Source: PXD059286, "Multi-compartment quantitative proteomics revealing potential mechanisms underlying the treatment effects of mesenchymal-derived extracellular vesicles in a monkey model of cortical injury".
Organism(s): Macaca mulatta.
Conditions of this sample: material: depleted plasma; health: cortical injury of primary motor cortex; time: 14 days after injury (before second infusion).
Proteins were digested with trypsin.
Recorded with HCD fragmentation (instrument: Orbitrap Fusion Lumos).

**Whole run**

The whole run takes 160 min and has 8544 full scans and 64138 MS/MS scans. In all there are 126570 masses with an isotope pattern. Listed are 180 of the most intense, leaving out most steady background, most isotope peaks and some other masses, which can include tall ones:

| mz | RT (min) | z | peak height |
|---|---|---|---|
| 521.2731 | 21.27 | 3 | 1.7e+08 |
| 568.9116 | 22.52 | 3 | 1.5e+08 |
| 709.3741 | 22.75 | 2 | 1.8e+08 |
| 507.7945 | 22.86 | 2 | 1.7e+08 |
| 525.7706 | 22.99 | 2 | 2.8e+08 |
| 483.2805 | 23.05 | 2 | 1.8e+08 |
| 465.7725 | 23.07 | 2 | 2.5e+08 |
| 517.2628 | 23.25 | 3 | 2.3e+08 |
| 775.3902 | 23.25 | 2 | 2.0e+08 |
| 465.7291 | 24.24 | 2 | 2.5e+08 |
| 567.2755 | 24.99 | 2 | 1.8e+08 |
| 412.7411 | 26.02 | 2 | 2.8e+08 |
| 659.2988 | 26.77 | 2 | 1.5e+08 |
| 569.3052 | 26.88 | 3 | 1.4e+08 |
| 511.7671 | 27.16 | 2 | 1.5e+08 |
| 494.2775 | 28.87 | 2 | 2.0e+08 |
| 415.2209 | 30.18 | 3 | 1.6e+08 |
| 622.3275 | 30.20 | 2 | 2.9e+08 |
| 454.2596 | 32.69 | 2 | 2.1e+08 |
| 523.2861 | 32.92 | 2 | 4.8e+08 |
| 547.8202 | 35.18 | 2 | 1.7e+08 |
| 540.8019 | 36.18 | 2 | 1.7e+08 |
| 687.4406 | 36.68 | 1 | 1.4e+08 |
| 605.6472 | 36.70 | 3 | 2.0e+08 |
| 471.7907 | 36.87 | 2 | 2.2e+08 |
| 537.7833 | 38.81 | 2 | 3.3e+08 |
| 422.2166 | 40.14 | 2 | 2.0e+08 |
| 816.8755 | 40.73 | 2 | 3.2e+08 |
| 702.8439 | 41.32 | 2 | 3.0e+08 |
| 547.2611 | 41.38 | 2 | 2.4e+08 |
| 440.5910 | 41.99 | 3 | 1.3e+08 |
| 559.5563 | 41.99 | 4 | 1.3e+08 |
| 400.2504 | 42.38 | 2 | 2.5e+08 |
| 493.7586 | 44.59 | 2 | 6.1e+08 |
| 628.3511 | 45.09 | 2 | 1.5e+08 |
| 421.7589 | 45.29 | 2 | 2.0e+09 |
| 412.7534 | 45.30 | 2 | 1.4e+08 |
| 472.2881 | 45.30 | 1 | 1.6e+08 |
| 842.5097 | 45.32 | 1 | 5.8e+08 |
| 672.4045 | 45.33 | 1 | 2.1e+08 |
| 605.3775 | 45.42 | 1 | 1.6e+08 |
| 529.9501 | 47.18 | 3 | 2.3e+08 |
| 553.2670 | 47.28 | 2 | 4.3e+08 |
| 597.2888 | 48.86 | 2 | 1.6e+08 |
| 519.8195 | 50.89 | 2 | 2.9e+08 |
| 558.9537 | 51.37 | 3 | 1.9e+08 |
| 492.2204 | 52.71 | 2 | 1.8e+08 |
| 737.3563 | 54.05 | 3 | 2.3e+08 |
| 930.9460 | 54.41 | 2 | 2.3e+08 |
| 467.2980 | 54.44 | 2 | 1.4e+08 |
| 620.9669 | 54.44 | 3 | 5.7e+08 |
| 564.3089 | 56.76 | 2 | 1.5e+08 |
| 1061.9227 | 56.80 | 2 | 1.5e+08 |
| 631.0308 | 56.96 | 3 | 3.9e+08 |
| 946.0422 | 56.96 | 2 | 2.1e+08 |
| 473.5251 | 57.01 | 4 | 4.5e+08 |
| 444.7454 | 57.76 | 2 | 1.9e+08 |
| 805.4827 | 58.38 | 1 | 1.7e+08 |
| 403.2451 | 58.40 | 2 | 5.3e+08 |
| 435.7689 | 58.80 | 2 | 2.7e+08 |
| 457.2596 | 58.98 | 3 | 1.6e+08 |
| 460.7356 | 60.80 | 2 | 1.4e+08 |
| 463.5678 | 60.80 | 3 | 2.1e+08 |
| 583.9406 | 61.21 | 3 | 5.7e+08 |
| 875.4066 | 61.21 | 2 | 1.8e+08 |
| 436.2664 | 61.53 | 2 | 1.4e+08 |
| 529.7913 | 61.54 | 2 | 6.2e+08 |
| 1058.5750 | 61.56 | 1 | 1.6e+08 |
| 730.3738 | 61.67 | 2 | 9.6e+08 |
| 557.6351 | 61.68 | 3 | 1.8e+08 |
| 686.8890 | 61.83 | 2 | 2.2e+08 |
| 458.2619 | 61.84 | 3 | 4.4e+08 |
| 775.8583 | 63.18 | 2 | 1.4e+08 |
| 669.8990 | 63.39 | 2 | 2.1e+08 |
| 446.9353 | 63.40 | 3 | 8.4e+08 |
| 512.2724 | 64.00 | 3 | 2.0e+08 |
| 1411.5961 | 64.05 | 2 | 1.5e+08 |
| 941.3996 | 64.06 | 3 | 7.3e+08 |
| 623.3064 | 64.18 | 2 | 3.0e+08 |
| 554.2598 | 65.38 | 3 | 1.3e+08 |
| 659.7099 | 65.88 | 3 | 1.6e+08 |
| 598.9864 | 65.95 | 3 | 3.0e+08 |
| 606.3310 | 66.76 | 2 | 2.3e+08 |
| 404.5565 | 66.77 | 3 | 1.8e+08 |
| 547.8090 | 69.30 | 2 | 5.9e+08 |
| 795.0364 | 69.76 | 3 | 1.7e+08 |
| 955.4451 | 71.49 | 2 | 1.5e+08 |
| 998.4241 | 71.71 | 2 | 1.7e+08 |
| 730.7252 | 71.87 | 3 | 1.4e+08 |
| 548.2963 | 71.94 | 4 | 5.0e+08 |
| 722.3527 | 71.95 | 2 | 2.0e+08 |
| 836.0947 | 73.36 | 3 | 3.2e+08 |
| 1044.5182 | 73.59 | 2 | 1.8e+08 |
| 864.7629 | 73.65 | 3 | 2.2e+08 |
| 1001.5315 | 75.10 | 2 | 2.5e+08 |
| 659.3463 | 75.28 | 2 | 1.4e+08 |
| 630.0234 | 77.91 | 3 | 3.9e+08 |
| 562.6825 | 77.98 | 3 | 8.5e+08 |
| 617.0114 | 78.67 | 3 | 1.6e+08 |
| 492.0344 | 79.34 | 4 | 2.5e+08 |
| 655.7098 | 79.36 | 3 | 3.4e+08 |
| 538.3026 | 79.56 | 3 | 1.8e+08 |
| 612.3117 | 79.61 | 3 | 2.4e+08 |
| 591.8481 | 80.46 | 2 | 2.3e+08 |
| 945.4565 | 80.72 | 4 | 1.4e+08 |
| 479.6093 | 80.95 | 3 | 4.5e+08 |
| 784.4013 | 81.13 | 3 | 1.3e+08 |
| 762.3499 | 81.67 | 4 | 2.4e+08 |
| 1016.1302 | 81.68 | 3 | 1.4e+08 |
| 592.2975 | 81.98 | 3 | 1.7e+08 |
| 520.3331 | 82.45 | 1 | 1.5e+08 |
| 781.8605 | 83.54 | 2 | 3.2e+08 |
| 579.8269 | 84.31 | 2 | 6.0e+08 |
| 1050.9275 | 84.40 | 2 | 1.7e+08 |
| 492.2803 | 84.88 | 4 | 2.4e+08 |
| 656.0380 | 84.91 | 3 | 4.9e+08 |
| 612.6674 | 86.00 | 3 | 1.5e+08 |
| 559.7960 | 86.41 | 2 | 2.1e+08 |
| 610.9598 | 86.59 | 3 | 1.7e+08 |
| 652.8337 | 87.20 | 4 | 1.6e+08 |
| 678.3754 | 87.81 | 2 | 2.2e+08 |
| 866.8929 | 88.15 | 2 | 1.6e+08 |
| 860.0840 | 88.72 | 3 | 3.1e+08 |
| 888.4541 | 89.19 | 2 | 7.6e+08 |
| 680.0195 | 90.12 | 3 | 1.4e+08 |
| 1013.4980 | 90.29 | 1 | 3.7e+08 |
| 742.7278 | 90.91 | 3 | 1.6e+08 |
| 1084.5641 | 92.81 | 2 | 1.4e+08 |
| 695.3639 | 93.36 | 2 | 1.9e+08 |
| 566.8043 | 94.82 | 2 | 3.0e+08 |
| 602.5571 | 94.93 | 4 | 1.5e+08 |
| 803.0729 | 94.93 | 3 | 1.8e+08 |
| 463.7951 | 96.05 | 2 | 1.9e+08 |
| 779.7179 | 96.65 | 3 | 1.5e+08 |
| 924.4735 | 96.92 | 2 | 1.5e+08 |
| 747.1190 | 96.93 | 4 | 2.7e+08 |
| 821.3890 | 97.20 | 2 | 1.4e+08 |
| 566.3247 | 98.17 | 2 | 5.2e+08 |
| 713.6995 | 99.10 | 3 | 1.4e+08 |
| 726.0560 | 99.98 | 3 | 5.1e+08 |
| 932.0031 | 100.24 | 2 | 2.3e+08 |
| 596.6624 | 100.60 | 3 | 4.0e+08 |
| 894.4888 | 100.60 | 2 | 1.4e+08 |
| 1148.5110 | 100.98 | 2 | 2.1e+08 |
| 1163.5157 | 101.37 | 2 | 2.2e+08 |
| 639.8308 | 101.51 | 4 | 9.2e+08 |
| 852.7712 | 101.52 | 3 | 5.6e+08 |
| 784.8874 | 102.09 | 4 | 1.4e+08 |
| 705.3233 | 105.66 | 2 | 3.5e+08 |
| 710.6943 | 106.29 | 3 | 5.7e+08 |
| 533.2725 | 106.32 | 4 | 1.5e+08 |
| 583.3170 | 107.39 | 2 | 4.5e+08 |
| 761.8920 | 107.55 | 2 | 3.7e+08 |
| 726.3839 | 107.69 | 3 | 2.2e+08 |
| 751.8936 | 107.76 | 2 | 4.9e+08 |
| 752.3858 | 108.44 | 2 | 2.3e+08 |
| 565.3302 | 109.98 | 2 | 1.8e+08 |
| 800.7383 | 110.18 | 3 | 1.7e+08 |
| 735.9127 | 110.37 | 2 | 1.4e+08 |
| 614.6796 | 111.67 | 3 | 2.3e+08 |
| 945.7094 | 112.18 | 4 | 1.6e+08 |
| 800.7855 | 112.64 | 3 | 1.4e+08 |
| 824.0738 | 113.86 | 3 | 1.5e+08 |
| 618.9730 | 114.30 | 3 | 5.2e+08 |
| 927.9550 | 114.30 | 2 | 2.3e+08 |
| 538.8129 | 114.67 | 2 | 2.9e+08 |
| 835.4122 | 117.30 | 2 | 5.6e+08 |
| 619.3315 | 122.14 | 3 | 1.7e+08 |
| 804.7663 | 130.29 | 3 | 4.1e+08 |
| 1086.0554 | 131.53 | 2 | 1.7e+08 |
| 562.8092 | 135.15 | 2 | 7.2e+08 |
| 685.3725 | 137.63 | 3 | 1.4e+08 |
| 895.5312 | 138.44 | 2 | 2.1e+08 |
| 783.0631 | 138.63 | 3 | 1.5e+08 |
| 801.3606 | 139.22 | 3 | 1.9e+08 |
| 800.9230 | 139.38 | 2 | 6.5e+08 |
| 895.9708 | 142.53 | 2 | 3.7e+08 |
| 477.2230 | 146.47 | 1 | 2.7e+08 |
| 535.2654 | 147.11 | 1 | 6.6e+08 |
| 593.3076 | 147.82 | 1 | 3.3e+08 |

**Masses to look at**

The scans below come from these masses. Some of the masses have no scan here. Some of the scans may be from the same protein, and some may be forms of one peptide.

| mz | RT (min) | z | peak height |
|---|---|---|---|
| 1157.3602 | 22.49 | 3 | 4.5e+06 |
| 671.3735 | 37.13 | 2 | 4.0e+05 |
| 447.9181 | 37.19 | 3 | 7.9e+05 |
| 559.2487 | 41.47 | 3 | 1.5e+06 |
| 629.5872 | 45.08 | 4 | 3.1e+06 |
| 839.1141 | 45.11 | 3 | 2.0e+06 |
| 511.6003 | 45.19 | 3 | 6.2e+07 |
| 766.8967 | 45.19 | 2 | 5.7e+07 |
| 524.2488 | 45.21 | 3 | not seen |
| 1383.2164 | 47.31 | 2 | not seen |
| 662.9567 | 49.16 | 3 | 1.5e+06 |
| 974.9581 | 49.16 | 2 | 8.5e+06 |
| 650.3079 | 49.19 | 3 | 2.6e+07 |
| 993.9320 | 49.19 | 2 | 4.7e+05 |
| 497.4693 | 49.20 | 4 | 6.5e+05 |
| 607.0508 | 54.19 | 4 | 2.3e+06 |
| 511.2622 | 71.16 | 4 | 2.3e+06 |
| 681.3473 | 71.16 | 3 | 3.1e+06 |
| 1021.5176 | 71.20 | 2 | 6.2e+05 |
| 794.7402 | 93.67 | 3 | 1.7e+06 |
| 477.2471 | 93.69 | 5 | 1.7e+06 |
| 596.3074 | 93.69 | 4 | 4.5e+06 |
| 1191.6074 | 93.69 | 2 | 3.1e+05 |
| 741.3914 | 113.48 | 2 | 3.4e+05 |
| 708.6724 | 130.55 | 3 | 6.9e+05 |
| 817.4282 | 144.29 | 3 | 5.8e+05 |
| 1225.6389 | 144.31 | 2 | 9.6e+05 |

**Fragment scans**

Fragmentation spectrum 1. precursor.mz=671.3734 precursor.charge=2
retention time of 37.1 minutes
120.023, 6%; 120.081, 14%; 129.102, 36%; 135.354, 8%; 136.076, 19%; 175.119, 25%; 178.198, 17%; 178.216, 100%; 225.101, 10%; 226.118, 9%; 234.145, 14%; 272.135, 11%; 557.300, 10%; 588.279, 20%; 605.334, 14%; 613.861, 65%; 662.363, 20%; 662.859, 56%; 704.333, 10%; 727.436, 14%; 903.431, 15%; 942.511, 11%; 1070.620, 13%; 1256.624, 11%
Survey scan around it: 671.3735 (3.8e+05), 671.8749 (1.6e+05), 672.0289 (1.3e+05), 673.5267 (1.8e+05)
Top candidate: DRKSQPVGLWR
Confidence: confident, 99%
From: Zinc-alpha-2-glycoprotein (AZGP1, F6YWS9)
Fragment annotation: 175.119 = y1 | 226.118 = internal-QP | 272.135 = b2 | 605.334 = y10-NH3^2+ | 613.861 = y10^2+ | 662.363 = parent-H2O^2+ | 662.859 = parent-NH3^2+ | 727.436 = y6 | 942.511 = y8 | 1070.620 = y9

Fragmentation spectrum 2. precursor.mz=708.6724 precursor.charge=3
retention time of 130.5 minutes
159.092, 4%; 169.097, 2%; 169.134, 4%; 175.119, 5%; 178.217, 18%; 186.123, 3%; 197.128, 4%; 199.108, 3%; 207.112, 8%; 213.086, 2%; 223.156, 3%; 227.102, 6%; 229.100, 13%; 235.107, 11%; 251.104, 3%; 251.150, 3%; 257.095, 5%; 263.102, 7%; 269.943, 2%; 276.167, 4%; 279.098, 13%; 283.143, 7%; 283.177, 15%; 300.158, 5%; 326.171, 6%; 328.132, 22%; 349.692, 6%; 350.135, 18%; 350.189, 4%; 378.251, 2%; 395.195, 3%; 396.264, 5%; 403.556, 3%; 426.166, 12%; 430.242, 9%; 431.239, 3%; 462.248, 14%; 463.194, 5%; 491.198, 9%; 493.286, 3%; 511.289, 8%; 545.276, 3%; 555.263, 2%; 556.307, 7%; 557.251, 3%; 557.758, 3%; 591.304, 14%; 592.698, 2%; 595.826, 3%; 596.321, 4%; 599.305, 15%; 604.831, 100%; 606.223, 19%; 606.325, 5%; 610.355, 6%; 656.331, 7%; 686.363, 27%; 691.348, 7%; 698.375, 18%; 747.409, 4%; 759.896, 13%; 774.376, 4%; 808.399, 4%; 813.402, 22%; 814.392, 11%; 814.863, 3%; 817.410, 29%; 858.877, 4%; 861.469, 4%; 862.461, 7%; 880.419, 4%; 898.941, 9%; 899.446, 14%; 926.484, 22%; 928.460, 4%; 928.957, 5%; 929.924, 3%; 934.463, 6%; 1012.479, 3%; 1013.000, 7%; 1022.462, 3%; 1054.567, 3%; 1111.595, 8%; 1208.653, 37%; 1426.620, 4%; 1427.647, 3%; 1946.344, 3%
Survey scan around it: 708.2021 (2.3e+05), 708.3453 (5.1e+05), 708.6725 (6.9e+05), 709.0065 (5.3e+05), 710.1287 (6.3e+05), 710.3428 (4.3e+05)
Top candidate: C(pyrocam)LAYDFYPGKIDVHWTR
Confidence: likely, 75%
From: Zinc-alpha-2-glycoprotein (AZGP1, F6YWS9), if the peptide is right
Fragment annotation: 159.092 = immonium W | 175.119 = y1 | 186.123 = internal-GK | 207.112 = internal-AY-CO | 229.100 = a2 | 235.107 = internal-AY | 251.104 = internal-YD-CO | 257.095 = b2 | 263.102 = internal-DF | 276.167 = y2 | 279.098 = internal-YD | 283.177 = internal-PGK | 300.158 = y4^2+ | 328.132 = b3 | 349.692 = y5^2+ | 350.135 = internal-AYD | 396.264 = internal-PGKI | 426.166 = internal-YDF | 462.248 = y3 | 491.198 = b4 | 511.289 = internal-PGKID | 556.307 = y9^2+ | 595.826 = y10-H2O^2+ | 596.321 = y10-NH3^2+ | 599.305 = y4 | 604.831 = y10^2+ | 606.223 = b5 | 610.355 = internal-PGKIDV | 686.363 = y11^2+ | 698.375 = y5 | 759.896 = y12^2+ | 808.399 = y13-H2O^2+ | 813.402 = y6 | 817.410 = y13^2+ | 898.941 = y14^2+ | 899.446 = y14^2+ M+1 | 926.484 = y7 | 934.463 = y15^2+ | 1111.595 = y9 | 1208.653 = y10

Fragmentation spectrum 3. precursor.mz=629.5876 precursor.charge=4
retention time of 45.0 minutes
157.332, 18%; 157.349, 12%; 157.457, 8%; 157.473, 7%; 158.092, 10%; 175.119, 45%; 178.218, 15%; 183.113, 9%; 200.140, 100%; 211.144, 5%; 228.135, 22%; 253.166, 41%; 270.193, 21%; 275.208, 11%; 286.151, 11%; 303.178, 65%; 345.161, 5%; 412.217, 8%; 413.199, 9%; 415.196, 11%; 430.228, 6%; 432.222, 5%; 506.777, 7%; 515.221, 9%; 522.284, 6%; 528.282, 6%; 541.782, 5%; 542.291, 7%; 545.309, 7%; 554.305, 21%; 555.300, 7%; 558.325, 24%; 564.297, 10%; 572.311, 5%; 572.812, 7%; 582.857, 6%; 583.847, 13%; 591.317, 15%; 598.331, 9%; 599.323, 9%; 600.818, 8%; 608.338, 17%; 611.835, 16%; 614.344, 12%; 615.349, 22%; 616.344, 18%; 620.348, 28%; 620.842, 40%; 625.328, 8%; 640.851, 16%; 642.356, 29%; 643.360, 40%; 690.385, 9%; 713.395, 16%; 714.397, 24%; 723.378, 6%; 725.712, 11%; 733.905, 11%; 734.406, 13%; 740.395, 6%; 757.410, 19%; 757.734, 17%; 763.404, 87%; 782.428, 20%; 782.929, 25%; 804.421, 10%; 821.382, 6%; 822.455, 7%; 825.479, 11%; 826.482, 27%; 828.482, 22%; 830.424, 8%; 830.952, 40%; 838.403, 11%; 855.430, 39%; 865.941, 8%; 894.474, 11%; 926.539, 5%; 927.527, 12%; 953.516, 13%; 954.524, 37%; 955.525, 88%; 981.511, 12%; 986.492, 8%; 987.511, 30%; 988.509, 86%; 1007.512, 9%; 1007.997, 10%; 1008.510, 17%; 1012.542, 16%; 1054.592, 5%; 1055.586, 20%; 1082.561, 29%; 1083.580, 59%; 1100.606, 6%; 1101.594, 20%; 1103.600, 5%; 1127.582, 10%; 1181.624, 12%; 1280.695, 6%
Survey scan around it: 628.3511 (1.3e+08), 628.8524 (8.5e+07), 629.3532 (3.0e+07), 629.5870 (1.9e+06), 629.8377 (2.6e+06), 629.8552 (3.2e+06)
Top candidate: NILDRQDPPSVVVTSHQAPGEKK
Confidence: confident, 99%
From: Zinc-alpha-2-glycoprotein (AZGP1, F6YWS9)
Fragment annotation: 200.140 = a2 | 228.135 = b2 | 275.208 = y2 | 412.217 = internal-PGEK | 515.221 = internal-DRQD | 541.782 = y10^2+ | 554.305 = y16^3+ | 558.325 = y5 | 591.317 = y11^2+ | 625.328 = parent-NH3^4+ | 640.851 = y12^2+ | 690.385 = y13^2+ | 723.378 = b6-NH3 | 725.712 = y20^3+ | 733.905 = y14^2+ | 734.406 = y14^2+ M+1 | 763.404 = y21^3+ | 782.428 = y15^2+ | 782.929 = y15^2+ M+1 | 830.952 = y16^2+ | 838.403 = b7-NH3 | 855.430 = b7 | 894.474 = y8 | 981.511 = y9 | 1082.561 = y10 | 1181.624 = y11 | 1280.695 = y12
Further peaks fit a co-eluting peptide: LRC(cam)LAPLEGAR [z=2] - 175.119 = y1 | 270.193 = b2 | 303.178 = y3 | 432.222 = y4 | 614.344 = b5 | 642.356 = y6 | 713.395 = y7 | 826.482 = y8

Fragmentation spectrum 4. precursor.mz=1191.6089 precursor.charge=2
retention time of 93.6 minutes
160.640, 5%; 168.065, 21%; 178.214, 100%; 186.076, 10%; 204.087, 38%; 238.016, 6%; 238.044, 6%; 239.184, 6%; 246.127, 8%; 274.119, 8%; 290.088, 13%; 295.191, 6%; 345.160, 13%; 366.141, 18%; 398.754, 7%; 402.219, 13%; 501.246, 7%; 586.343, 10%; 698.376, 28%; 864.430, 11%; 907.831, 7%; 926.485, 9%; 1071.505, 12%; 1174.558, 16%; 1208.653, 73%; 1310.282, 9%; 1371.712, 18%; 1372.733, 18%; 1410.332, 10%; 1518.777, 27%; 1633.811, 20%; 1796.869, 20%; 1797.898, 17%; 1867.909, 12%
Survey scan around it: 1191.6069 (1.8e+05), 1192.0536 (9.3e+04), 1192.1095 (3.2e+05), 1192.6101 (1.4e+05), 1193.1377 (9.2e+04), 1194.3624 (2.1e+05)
Top candidate: LKC(cam)LAYDFYPGKIDVHWTR
Confidence: confident, 99%
From: Zinc-alpha-2-glycoprotein (AZGP1, F6YWS9)
Fragment annotation: 345.160 = internal-C(cam)LA | 402.219 = b3 | 586.343 = b5 | 698.376 = y5 | 864.430 = b7 | 926.485 = y7 | 1174.558 = b9 | 1208.653 = y10 | 1371.712 = y11 | 1518.777 = y12 | 1633.811 = y13 | 1796.869 = y14 | 1867.909 = y15

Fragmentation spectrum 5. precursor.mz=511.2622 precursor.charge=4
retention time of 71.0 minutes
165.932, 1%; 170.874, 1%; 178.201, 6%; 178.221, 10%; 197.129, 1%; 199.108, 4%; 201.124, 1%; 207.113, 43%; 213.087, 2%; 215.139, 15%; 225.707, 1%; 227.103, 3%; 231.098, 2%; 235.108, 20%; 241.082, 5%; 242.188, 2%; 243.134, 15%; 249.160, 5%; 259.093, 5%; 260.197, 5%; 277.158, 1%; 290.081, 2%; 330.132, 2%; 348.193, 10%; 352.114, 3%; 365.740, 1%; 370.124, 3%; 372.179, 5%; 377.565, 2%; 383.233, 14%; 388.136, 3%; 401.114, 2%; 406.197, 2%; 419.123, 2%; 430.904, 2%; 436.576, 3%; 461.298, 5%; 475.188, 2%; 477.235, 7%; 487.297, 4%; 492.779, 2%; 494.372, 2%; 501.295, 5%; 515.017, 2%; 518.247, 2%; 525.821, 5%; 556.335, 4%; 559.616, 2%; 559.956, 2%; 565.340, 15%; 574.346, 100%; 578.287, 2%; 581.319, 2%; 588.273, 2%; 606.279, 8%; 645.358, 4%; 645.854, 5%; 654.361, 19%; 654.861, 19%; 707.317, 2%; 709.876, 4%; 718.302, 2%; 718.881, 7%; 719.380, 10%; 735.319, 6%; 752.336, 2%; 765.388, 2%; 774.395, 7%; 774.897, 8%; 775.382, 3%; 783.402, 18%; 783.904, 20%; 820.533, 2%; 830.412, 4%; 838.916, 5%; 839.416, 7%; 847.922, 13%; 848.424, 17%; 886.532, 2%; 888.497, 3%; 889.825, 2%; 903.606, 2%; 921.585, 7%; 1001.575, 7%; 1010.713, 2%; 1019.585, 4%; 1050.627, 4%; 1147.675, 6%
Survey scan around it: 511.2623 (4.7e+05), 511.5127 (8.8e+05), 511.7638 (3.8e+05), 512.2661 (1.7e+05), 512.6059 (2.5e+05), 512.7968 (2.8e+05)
Top candidate: AYLEEEC(cam)PETLRKYLK
Confidence: confident, 99%
From: Zinc-alpha-2-glycoprotein (AZGP1, F6YWS9)
Fragment annotation: 197.129 = internal-TL-H2O | 199.108 = internal-PE-CO | 207.113 = a2 | 213.087 = internal-ET-H2O | 215.139 = internal-TL | 227.103 = internal-PE | 231.098 = internal-ET | 235.108 = b2 | 241.082 = internal-EE-H2O | 242.188 = y2-H2O | 243.134 = internal-LE | 259.093 = internal-EE | 260.197 = y2 | 290.081 = internal-EC(cam) | 348.193 = b3 | 370.124 = internal-EEE-H2O | 372.179 = internal-LEE | 383.233 = y9^3+ | 388.136 = internal-EEE | 401.114 = internal-EEC(cam)-H2O | 406.197 = internal-YLE | 419.123 = internal-EEC(cam) | 436.576 = y10^3+ | 461.298 = y7^2+ | 477.235 = b4 | 525.821 = y8^2+ | 565.340 = y9-H2O^2+ | 574.346 = y9^2+ | 588.273 = b5-H2O | 606.279 = b5 | 645.358 = y10-H2O^2+ | 645.854 = y10-NH3^2+ | 654.361 = y10^2+ | 654.861 = y10^2+ M+1 | 709.876 = y11-H2O^2+ | 718.881 = y11^2+ | 719.380 = y11^2+ M+1 | 735.319 = b6 | 774.395 = y12-H2O^2+ | 774.897 = y12-NH3^2+ | 783.402 = y12^2+ | 783.904 = y12^2+ M+1 | 820.533 = y6 | 838.916 = y13-H2O^2+ | 839.416 = y13-NH3^2+ | 847.922 = y13^2+ | 848.424 = y13^2+ M+1 | 921.585 = y7 | 1050.627 = y8 | 1147.675 = y9

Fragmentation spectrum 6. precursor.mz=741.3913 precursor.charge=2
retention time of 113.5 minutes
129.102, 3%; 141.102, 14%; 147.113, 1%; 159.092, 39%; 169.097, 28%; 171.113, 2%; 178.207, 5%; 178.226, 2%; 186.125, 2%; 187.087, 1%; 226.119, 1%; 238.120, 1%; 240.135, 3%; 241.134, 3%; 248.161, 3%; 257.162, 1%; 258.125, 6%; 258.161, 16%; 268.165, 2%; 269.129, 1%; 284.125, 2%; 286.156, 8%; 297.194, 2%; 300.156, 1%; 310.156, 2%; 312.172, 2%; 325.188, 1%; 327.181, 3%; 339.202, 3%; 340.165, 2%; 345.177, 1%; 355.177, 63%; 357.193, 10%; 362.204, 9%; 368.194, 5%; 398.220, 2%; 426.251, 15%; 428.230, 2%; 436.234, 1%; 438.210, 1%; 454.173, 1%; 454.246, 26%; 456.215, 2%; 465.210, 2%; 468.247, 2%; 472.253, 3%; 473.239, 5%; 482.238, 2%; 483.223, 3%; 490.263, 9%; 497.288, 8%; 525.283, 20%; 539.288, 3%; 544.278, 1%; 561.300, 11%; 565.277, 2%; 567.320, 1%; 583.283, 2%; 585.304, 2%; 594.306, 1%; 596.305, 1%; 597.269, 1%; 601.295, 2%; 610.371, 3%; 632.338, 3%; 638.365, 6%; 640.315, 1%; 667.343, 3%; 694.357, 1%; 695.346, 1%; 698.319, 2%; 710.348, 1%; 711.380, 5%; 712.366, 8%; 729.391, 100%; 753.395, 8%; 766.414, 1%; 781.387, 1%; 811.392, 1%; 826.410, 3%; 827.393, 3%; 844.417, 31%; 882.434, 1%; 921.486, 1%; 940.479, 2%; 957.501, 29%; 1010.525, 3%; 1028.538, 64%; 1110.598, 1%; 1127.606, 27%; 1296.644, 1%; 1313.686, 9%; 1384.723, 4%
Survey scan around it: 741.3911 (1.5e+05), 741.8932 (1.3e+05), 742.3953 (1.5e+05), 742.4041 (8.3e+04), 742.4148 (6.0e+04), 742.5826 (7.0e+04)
Top candidate: PAWVALDPAAQNTK
Confidence: confident, 99%
From: Zinc-alpha-2-glycoprotein (AZGP1, F6YWS9)
Fragment annotation: 129.102 = y1-H2O | 141.102 = a2 | 147.113 = y1 | 159.092 = immonium W | 169.097 = b2 | 171.113 = internal-VA | 240.135 = internal-PAA | 248.161 = y2 | 258.125 = internal-AW | 258.161 = internal-WV-CO | 284.125 = internal-DPA | 286.156 = internal-WV | 300.156 = internal-ALD | 327.181 = a3 | 345.177 = y3-NH3 | 355.177 = b3 | 357.193 = internal-AWV | 362.204 = y3 | 368.194 = internal-PAAQ | 426.251 = a4 | 428.230 = internal-AWVA | 436.234 = b4-H2O | 454.246 = b4 | 472.253 = y4-H2O | 473.239 = y4-NH3 | 482.238 = internal-PAAQN | 490.263 = y4 | 497.288 = a5 | 525.283 = b5 | 544.278 = y5-NH3 | 561.300 = y5 | 583.283 = internal-PAAQNT | 610.371 = a6 | 632.338 = y6 | 638.365 = b6 | 711.380 = y7-H2O | 712.366 = y7-NH3 | 729.391 = y7 | 753.395 = b7 | 826.410 = y8-H2O | 827.393 = y8-NH3 | 844.417 = y8 | 921.486 = b9 | 940.479 = y9-NH3 | 957.501 = y9 | 1010.525 = y10-H2O | 1028.538 = y10 | 1127.606 = y11 | 1313.686 = y12 | 1384.723 = y13

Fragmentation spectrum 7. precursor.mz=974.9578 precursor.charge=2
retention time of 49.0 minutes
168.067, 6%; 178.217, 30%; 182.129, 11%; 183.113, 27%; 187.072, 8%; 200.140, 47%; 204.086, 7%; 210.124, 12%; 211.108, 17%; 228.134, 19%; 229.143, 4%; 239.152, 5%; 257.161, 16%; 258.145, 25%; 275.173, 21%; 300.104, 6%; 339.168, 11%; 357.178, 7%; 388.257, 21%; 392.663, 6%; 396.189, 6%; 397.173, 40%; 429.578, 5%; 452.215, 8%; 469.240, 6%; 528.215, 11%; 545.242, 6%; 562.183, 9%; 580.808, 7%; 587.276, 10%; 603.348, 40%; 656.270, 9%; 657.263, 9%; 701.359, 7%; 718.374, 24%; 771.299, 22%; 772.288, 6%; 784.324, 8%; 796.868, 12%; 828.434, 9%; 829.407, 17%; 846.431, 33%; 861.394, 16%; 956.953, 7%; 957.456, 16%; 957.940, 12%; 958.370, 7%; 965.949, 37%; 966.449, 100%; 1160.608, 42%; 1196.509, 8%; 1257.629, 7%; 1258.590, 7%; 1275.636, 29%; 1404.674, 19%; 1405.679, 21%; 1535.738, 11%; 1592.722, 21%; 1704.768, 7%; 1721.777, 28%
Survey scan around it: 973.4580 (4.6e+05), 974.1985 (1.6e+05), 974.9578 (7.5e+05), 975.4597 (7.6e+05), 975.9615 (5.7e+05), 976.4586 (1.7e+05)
Top candidate: QVEGMEDWKQDSQLQK
Confidence: confident, 99%
From: Zinc-alpha-2-glycoprotein (AZGP1, F6YWS9)
Fragment annotation: 187.072 = internal-EG | 200.140 = a2 | 210.124 = b2-H2O | 211.108 = b2-NH3 | 228.134 = b2 | 257.161 = y2-H2O | 258.145 = y2-NH3 | 275.173 = y2 | 339.168 = b3-H2O | 357.178 = b3 | 388.257 = y3 | 396.189 = b4-H2O | 397.173 = b4-NH3 | 528.215 = b5-NH3 | 545.242 = b5 | 580.808 = y9^2+ | 603.348 = y5 | 656.270 = b6-H2O | 657.263 = b6-NH3 | 701.359 = y6-NH3 | 718.374 = y6 | 771.299 = b7-H2O | 772.288 = b7-NH3 | 796.868 = y13^2+ | 828.434 = y7-H2O | 829.407 = y7-NH3 | 846.431 = y7 | 861.394 = y14^2+ | 958.370 = b8-NH3 | 965.949 = parent-H2O^2+ | 966.449 = parent-NH3^2+ | 1160.608 = y9 | 1257.629 = y10-H2O | 1258.590 = y10-NH3 | 1275.636 = y10 | 1404.674 = y11 | 1405.679 = y11 M+1 | 1535.738 = y12 | 1592.722 = y13 | 1704.768 = y14-NH3 | 1721.777 = y14

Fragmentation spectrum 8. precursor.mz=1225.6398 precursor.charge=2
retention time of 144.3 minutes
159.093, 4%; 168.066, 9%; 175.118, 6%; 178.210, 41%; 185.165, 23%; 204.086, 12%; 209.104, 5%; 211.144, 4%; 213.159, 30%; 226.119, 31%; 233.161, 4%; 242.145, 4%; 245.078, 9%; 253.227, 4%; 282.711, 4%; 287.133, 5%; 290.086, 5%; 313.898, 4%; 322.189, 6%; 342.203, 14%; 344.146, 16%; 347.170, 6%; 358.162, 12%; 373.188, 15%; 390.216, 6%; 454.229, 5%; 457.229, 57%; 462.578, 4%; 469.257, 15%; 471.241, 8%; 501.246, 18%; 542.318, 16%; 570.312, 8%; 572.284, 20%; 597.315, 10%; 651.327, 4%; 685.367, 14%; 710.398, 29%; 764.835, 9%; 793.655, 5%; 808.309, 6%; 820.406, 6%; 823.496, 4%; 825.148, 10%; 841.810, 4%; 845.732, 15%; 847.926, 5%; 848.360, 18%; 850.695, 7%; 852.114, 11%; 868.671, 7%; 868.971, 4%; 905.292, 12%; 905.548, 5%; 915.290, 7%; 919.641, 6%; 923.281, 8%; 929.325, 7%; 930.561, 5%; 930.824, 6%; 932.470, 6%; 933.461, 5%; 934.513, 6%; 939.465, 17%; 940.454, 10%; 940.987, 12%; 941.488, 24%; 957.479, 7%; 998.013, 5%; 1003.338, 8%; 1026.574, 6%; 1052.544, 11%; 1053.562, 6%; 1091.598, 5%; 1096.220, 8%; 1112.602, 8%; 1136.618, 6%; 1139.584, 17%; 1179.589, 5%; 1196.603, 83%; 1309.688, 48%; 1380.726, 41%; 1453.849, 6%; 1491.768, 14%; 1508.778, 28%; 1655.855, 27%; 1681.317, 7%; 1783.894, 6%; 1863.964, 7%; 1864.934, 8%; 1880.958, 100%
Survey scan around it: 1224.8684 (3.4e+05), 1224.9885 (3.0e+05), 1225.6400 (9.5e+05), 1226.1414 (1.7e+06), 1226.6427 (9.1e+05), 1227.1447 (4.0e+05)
Top candidate: LVEDIPQFQALGSLNDLQFFR
Confidence: confident, 99%
From: Zinc-alpha-2-glycoprotein (AZGP1, F6YWS9)
Fragment annotation: 175.118 = y1 | 185.165 = a2 | 211.144 = internal-IP | 213.159 = b2 | 226.119 = internal-PQ | 245.078 = internal-ED | 322.189 = y2 | 342.203 = b3 | 344.146 = internal-VED | 347.170 = internal-FQA | 358.162 = internal-EDI | 373.188 = internal-PQF | 454.229 = internal-DIPQ | 457.229 = b4 | 469.257 = y3 | 501.246 = internal-PQFQ | 542.318 = a5 | 570.312 = b5 | 572.284 = internal-PQFQA | 597.315 = y4 | 685.367 = internal-PQFQAL | 710.398 = y5 | 932.470 = y16-NH3^2+ | 939.465 = y7 | 940.987 = y16^2+ | 941.488 = y16^2+ M+1 | 1052.544 = y8 | 1139.584 = y9 | 1179.589 = y10-NH3 | 1196.603 = y10 | 1309.688 = y11 | 1380.726 = y12 | 1491.768 = y13-NH3 | 1508.778 = y13 | 1655.855 = y14 | 1783.894 = y15 | 1880.958 = y16

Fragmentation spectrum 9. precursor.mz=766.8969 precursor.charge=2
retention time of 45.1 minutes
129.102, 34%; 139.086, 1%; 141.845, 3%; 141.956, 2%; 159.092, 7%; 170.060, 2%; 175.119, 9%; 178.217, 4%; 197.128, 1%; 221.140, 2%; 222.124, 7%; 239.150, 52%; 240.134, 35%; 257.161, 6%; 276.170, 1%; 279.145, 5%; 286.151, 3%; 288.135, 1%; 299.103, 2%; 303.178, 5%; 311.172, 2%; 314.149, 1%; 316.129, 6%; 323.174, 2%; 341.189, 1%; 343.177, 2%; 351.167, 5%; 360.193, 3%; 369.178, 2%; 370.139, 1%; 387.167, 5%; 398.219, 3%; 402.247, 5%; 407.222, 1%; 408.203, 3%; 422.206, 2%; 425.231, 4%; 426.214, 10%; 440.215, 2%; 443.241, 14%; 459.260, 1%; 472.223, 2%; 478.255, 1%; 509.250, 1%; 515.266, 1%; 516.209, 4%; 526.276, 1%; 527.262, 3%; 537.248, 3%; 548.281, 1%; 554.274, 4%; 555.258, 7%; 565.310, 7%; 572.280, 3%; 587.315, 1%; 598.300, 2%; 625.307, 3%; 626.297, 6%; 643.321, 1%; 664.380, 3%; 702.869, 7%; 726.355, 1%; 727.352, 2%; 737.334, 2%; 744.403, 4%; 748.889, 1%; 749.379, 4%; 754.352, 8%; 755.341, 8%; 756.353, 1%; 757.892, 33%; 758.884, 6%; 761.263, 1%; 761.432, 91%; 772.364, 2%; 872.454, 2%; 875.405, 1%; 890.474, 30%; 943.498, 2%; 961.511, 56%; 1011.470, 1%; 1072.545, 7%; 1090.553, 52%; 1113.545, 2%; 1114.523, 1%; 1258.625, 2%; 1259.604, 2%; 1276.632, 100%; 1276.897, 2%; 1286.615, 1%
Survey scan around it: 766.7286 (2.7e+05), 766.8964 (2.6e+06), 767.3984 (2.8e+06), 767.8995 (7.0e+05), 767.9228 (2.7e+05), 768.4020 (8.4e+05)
Top candidate: QKWEAEPVYVQR
Confidence: confident, 99%
From: Zinc-alpha-2-glycoprotein (AZGP1, F6YWS9)
Fragment annotation: 159.092 = immonium W | 175.119 = y1 | 197.128 = internal-PV | 239.150 = b2-H2O | 240.134 = b2-NH3 | 257.161 = b2 | 286.151 = y2-NH3 | 288.135 = internal-WE-CO | 303.178 = y2 | 316.129 = internal-WE | 360.193 = internal-PVY | 387.167 = internal-WEA | 402.247 = y3 | 425.231 = b3-H2O | 426.214 = b3-NH3 | 443.241 = b3 | 459.260 = internal-PVYV | 515.266 = internal-KWEA | 516.209 = internal-WEAE | 548.281 = y4-NH3 | 554.274 = b4-H2O | 555.258 = b4-NH3 | 565.310 = y4 | 572.280 = b4 | 625.307 = b5-H2O | 626.297 = b5-NH3 | 643.321 = b5 | 664.380 = y5 | 702.869 = y11^2+ | 744.403 = y6-NH3 | 754.352 = b6-H2O | 755.341 = b6-NH3 | 757.892 = parent-H2O^2+ | 761.432 = y6 | 772.364 = b6 | 890.474 = y7 | 943.498 = y8-H2O | 961.511 = y8 | 1072.545 = y9-H2O | 1090.553 = y9 | 1113.545 = b9-H2O | 1114.523 = b9-NH3 | 1258.625 = y10-H2O | 1259.604 = y10-NH3 | 1276.632 = y10

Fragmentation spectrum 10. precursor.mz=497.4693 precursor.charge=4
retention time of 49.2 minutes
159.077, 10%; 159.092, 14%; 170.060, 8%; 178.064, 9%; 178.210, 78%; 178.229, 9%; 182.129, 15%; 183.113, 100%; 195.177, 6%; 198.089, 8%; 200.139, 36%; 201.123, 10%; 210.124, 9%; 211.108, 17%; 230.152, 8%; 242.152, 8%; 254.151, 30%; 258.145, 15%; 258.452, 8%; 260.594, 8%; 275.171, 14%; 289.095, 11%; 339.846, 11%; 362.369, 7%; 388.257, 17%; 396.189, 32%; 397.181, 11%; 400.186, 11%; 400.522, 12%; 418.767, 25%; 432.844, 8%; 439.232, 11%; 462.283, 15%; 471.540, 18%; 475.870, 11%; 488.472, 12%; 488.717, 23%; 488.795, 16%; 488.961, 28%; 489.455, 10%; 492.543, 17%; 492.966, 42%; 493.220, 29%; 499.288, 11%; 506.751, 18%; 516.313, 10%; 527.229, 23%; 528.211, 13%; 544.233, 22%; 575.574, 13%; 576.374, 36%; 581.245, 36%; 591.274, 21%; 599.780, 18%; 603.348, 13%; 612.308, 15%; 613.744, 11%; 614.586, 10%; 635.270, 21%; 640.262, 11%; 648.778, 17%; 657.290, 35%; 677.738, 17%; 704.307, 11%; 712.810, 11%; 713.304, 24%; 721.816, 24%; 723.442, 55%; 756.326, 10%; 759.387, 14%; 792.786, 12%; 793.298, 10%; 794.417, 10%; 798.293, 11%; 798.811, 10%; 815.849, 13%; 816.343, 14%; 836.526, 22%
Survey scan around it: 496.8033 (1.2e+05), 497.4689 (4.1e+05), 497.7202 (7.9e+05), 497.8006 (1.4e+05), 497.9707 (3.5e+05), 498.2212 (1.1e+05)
Relative to scan 7, the neutral mass is about 37.95 Da heavier. Recurring here: that scan's y2, y3 and y5. Moved by the same mass, divided by the ion's charge: scan 7's y6 to 756.326, y9^2+ to 599.780, y13^2+ to 815.849.
Top candidate: QVEGMEDWKQDSQLQK plus a calcium ion in place of two protons (+37.947 Da), site not determined
Confidence: probable, 90%
From: Zinc-alpha-2-glycoprotein (AZGP1, F6YWS9)
Fragment annotation: 159.092 = immonium W | 200.139 = a2 | 210.124 = b2-H2O | 211.108 = b2-NH3 | 258.145 = y2-NH3 | 275.171 = y2 | 388.257 = y3 | 396.189 = b4-H2O | 400.186 = y9^3+ | 400.522 = y9^3+ M+1 | 492.966 = parent-H2O^4+ | 493.220 = parent-NH3^4+ | 499.288 = y4-NH3 | 516.313 = y4 | 527.229 = b5-H2O | 528.211 = b5-NH3 | 544.233 = y13^3+ | 591.274 = y9-NH3^2+ | 599.780 = y9^2+ | 603.348 = y5 | 648.778 = y10-NH3^2+ | 657.290 = y10^2+ | 712.810 = y11-H2O^2+ | 713.304 = y11-NH3^2+ | 721.816 = y11^2+ | 756.326 = y6 | 815.849 = y13^2+

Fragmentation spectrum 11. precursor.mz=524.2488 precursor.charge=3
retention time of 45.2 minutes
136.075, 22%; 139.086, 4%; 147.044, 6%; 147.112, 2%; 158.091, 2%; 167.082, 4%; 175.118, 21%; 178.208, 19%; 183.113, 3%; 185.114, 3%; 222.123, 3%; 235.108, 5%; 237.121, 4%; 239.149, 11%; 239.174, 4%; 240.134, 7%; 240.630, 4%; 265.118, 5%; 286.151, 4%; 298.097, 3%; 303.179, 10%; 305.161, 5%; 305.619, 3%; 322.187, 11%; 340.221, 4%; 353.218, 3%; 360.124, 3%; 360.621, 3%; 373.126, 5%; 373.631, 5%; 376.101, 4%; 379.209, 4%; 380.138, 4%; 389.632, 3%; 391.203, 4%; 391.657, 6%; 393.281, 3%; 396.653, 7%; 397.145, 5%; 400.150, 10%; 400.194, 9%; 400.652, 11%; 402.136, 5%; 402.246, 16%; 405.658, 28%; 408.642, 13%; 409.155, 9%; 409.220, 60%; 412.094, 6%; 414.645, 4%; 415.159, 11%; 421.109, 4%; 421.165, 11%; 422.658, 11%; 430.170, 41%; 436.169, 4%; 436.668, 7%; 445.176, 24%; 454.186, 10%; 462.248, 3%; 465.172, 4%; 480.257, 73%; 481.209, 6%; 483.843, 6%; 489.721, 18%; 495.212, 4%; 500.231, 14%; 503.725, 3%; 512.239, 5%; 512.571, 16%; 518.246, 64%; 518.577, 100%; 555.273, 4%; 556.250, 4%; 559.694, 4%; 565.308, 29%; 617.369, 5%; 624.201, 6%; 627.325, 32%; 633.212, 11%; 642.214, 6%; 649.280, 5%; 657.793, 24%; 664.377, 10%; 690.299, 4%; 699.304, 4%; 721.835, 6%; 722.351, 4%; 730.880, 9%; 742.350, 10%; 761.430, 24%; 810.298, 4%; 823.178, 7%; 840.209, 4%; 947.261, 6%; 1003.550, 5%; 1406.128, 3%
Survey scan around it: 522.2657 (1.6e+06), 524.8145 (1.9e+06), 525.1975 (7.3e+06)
Compared with scan 9, the neutral mass is about 37.95 Da heavier. Shared peaks include scan 9's y1, y2, y3, y4, y5 and y6. Moved by the same mass, divided by the ion's charge: that scan's y11^2+ to 721.835.
Top candidate: QKWEAEPVYVQR plus a calcium ion in place of two protons (+37.947 Da), site not determined
Confidence: probable, 90%
From: Zinc-alpha-2-glycoprotein (AZGP1, F6YWS9)
Fragment annotation: 136.075 = immonium Y | 158.091 = y1-NH3 | 175.118 = y1 | 222.123 = b3^2+ | 239.149 = b2-H2O | 240.134 = b2-NH3 | 286.151 = y2-NH3 | 303.179 = y2 | 396.653 = b6-H2O^2+ | 397.145 = b6-NH3^2+ | 402.246 = y3 | 405.658 = b6^2+ | 445.176 = b7-H2O^2+ | 454.186 = b7^2+ | 500.231 = y8^2+ | 518.246 = parent-H2O^3+ | 518.577 = parent-NH3^3+ | 565.308 = y4 | 649.280 = y10-NH3^2+ | 657.793 = y10^2+ | 664.377 = y5 | 690.299 = b11-NH3^2+ | 721.835 = y11^2+ | 761.430 = y6

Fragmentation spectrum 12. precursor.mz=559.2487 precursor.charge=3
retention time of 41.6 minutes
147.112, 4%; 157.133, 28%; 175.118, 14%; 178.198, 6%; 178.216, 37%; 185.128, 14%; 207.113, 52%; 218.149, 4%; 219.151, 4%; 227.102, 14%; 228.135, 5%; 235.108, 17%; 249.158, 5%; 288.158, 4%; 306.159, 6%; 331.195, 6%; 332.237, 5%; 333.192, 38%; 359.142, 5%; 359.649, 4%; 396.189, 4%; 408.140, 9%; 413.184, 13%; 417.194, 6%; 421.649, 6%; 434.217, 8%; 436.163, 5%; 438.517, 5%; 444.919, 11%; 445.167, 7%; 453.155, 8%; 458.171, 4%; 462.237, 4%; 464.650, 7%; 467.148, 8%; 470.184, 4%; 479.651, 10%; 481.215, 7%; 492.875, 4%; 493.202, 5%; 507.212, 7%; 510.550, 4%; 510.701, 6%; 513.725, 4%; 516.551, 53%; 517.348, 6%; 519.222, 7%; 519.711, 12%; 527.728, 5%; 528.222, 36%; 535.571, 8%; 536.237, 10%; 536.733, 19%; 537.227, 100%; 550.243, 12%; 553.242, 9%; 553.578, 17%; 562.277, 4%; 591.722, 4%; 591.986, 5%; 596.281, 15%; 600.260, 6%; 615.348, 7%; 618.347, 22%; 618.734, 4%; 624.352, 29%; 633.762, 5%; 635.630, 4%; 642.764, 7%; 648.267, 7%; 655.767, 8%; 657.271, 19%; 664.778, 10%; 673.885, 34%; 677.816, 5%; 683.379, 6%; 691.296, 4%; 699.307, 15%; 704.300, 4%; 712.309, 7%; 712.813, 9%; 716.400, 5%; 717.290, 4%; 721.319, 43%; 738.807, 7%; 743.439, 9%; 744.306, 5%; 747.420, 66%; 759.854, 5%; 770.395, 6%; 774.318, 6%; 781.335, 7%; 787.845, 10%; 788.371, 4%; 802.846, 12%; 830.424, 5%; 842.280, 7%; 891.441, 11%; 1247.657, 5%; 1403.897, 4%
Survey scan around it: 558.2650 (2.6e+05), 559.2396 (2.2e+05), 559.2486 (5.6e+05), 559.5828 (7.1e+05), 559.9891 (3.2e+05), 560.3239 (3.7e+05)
Relative to scan 5, the neutral mass is about 366.30 Da lighter. Recurring here: scan 5's b2. Moved by the same mass, divided by the ion's charge: scan 5's y12^2+ to 600.260 (y9^2+ here), y13^2+ to 664.778 (y10^2+ here).
Top candidate: AYLEEEC(cam)PETLRK + a calcium ion in place of two protons (+37.947 Da) (site open)
Confidence: likely, 70%
From: Zinc-alpha-2-glycoprotein (AZGP1, F6YWS9), if the peptide is right
Fragment annotation: 147.112 = y1 | 207.113 = a2 | 235.108 = b2 | 481.215 = y11^3+ | 517.348 = y4 | 535.571 = y12^3+ | 553.242 = parent-H2O^3+ | 553.578 = parent-NH3^3+ | 600.260 = y9^2+ | 655.767 = y10-H2O^2+ | 664.778 = y10^2+ | 712.309 = y11-H2O^2+ | 712.813 = y11-NH3^2+ | 721.319 = y11^2+ | 743.439 = y6 | 802.846 = y12^2+

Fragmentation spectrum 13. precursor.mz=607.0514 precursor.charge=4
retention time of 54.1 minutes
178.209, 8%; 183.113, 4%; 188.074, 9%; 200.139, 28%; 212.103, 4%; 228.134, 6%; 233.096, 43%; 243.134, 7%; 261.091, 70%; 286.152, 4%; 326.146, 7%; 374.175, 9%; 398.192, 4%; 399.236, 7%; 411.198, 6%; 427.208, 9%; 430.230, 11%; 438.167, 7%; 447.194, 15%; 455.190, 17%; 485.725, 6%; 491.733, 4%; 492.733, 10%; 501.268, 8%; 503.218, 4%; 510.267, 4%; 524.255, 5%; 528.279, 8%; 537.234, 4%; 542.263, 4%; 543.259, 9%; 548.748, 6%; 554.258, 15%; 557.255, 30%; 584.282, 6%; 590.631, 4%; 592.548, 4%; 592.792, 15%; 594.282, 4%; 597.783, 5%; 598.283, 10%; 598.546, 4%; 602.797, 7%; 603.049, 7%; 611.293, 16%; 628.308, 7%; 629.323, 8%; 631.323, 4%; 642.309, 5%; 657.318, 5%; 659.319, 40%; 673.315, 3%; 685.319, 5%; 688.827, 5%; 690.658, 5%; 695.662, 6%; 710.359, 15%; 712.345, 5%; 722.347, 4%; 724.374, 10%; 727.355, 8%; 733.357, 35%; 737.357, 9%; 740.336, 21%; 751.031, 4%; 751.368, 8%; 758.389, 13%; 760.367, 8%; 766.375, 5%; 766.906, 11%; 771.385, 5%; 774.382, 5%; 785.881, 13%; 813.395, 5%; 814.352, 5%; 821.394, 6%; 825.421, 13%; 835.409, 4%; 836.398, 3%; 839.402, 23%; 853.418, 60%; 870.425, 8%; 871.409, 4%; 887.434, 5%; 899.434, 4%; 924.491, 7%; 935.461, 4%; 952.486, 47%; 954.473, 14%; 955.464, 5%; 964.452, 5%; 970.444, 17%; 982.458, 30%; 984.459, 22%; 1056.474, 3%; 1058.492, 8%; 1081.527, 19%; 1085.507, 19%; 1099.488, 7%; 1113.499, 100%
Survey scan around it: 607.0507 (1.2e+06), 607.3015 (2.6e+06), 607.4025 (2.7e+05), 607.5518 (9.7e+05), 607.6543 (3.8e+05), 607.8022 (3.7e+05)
Top candidate: no reliable match

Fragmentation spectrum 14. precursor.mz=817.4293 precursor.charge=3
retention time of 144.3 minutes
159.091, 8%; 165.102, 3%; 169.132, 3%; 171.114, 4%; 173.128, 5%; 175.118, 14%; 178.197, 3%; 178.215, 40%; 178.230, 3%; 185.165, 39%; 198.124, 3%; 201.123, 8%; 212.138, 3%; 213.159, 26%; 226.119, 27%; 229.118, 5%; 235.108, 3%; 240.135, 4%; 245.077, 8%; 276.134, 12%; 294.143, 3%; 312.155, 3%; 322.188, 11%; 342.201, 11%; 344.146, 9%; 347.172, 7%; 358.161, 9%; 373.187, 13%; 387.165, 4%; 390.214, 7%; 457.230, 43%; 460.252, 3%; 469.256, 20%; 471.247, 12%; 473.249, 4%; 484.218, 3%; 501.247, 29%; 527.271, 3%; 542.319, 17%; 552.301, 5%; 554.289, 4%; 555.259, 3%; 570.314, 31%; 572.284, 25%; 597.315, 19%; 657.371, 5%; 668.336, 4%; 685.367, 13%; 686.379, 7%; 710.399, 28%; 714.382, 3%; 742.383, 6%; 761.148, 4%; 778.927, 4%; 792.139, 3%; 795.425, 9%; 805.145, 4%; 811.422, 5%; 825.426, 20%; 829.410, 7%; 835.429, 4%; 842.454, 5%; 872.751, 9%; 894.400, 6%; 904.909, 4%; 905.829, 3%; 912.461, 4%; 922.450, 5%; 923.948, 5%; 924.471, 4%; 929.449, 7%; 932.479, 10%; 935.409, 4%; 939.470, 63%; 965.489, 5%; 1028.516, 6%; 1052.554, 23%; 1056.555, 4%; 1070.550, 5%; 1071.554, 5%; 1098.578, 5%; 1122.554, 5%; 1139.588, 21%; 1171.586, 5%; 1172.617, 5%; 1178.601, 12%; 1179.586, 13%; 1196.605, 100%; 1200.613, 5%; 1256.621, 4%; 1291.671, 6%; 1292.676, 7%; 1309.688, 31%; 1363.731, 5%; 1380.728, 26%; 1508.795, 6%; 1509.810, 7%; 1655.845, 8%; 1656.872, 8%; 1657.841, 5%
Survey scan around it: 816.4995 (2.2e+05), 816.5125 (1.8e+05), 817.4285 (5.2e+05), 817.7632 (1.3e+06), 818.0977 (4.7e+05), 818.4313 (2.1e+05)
Same neutral mass as scan 8, at another charge and at about the same time. Recurring here: scan 8's y7, y8, y9, y10, y11, y12, y13 and y14.
Top candidate: LVEDIPQFQALGSLNDLQFFR
Confidence: confident, 99%
From: Zinc-alpha-2-glycoprotein (AZGP1, F6YWS9)
Fragment annotation: 171.114 = internal-LG | 173.128 = internal-SL-CO | 175.118 = y1 | 185.165 = a2 | 198.124 = internal-PQ-CO | 201.123 = internal-SL | 213.159 = b2 | 226.119 = internal-PQ | 229.118 = internal-VE | 245.077 = internal-ED | 276.134 = internal-QF | 322.188 = y2 | 342.201 = b3 | 344.146 = internal-VED | 347.172 = internal-FQA | 358.161 = internal-EDI | 373.187 = internal-PQF | 457.230 = b4 | 460.252 = internal-FQAL | 469.256 = y3 | 501.247 = internal-PQFQ | 542.319 = a5 | 552.301 = b5-H2O | 570.314 = b5 | 572.284 = internal-PQFQA | 597.315 = y4 | 685.367 = internal-PQFQAL | 710.399 = y5 | 795.425 = b7 | 811.422 = parent-H2O^3+ | 825.426 = y6 | 922.450 = y7-NH3 | 932.479 = y16-NH3^2+ | 939.470 = y7 | 1052.554 = y8 | 1070.550 = b9 | 1071.554 = b9 M+1 | 1122.554 = y9-NH3 | 1139.588 = y9 | 1178.601 = y10-H2O | 1179.586 = y10-NH3 | 1196.605 = y10 | 1291.671 = y11-H2O | 1292.676 = y11-NH3 | 1309.688 = y11 | 1380.728 = y12 | 1508.795 = y13 | 1509.810 = y13 M+1 | 1655.845 = y14

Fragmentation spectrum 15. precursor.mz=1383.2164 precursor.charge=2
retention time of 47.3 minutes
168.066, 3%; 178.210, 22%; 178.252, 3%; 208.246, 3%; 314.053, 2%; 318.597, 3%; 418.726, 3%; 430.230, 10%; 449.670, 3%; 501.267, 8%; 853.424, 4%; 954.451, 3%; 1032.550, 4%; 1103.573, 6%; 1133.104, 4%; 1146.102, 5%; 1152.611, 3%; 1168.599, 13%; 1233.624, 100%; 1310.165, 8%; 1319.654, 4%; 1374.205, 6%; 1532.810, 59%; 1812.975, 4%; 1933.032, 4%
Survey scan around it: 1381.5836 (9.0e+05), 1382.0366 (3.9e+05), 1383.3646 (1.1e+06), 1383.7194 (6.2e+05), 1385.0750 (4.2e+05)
Top candidate: YSKNILDRQDPPSVVVTSHQAPGEK
Confidence: probable, 90%
From: Zinc-alpha-2-glycoprotein (AZGP1, F6YWS9)
Fragment annotation: 430.230 = y4 | 501.267 = y5 | 853.424 = y8 | 954.451 = y9 | 1133.104 = b20^2+ | 1152.611 = y11 | 1168.599 = b21^2+ | 1233.624 = b10 | 1310.165 = b24^2+ | 1374.205 = parent-H2O^2+ | 1532.810 = y15

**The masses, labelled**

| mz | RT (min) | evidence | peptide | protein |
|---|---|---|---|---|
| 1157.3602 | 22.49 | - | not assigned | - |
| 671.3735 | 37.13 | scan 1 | DRKSQPVGLWR | AZGP1 |
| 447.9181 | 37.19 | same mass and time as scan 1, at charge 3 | DRKSQPVGLWR | AZGP1 |
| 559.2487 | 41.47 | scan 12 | AYLEEEC(cam)PETLRK, carrying a calcium ion in place of two protons (+37.947 Da) at an undetermined site (uncertain) | AZGP1, if the peptide is right |
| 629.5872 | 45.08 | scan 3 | NILDRQDPPSVVVTSHQAPGEKK | AZGP1 |
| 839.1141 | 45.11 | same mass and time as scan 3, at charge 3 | NILDRQDPPSVVVTSHQAPGEKK | AZGP1 |
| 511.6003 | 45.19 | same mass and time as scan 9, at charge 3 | QKWEAEPVYVQR | AZGP1 |
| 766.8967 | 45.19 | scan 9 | QKWEAEPVYVQR | AZGP1 |
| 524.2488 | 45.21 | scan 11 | QKWEAEPVYVQR, carrying a calcium ion in place of two protons (+37.947 Da) at an undetermined site | AZGP1 |
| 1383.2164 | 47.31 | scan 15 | YSKNILDRQDPPSVVVTSHQAPGEK | AZGP1 |
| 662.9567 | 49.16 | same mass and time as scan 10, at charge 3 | QVEGMEDWKQDSQLQK with a calcium ion in place of two protons (+37.947 Da) (unlocalised) | AZGP1 |
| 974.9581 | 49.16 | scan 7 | QVEGMEDWKQDSQLQK | AZGP1 |
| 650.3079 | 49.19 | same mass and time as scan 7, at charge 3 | QVEGMEDWKQDSQLQK | AZGP1 |
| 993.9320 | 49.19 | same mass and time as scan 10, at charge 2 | QVEGMEDWKQDSQLQK, carrying a calcium ion in place of two protons (+37.947 Da) at an undetermined site | AZGP1 |
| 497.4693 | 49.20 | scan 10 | QVEGMEDWKQDSQLQK with a calcium ion in place of two protons (+37.947 Da); the site is not settled | AZGP1 |
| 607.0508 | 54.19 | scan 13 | not assigned | - |
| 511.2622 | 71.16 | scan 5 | AYLEEEC(cam)PETLRKYLK | AZGP1 |
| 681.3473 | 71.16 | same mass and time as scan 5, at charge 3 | AYLEEEC(cam)PETLRKYLK | AZGP1 |
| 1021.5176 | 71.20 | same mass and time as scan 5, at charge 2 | AYLEEEC(cam)PETLRKYLK | AZGP1 |
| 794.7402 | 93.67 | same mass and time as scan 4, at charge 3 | LKC(cam)LAYDFYPGKIDVHWTR | AZGP1 |
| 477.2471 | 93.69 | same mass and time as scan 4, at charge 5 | LKC(cam)LAYDFYPGKIDVHWTR | AZGP1 |
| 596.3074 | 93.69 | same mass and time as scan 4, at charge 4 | LKC(cam)LAYDFYPGKIDVHWTR | AZGP1 |
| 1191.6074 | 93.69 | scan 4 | LKC(cam)LAYDFYPGKIDVHWTR | AZGP1 |
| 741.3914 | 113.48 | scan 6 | PAWVALDPAAQNTK | AZGP1 |
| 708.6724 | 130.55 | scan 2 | C(pyrocam)LAYDFYPGKIDVHWTR (uncertain) | AZGP1, if the peptide is right |
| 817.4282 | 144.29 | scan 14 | LVEDIPQFQALGSLNDLQFFR | AZGP1 |
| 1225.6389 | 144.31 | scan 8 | LVEDIPQFQALGSLNDLQFFR | AZGP1 |

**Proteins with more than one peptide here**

- Scans 1, 3, 4, 5, 6, 7, 8, 9, 10, 11, 14 and 15: 9 peptides of Zinc-alpha-2-glycoprotein (AZGP1, F6YWS9). These scans cover residues 40-60, 65-91, 152-177, 180-221 and 223-241 of its 322 residues. Scans 2 and 12 may belong here too.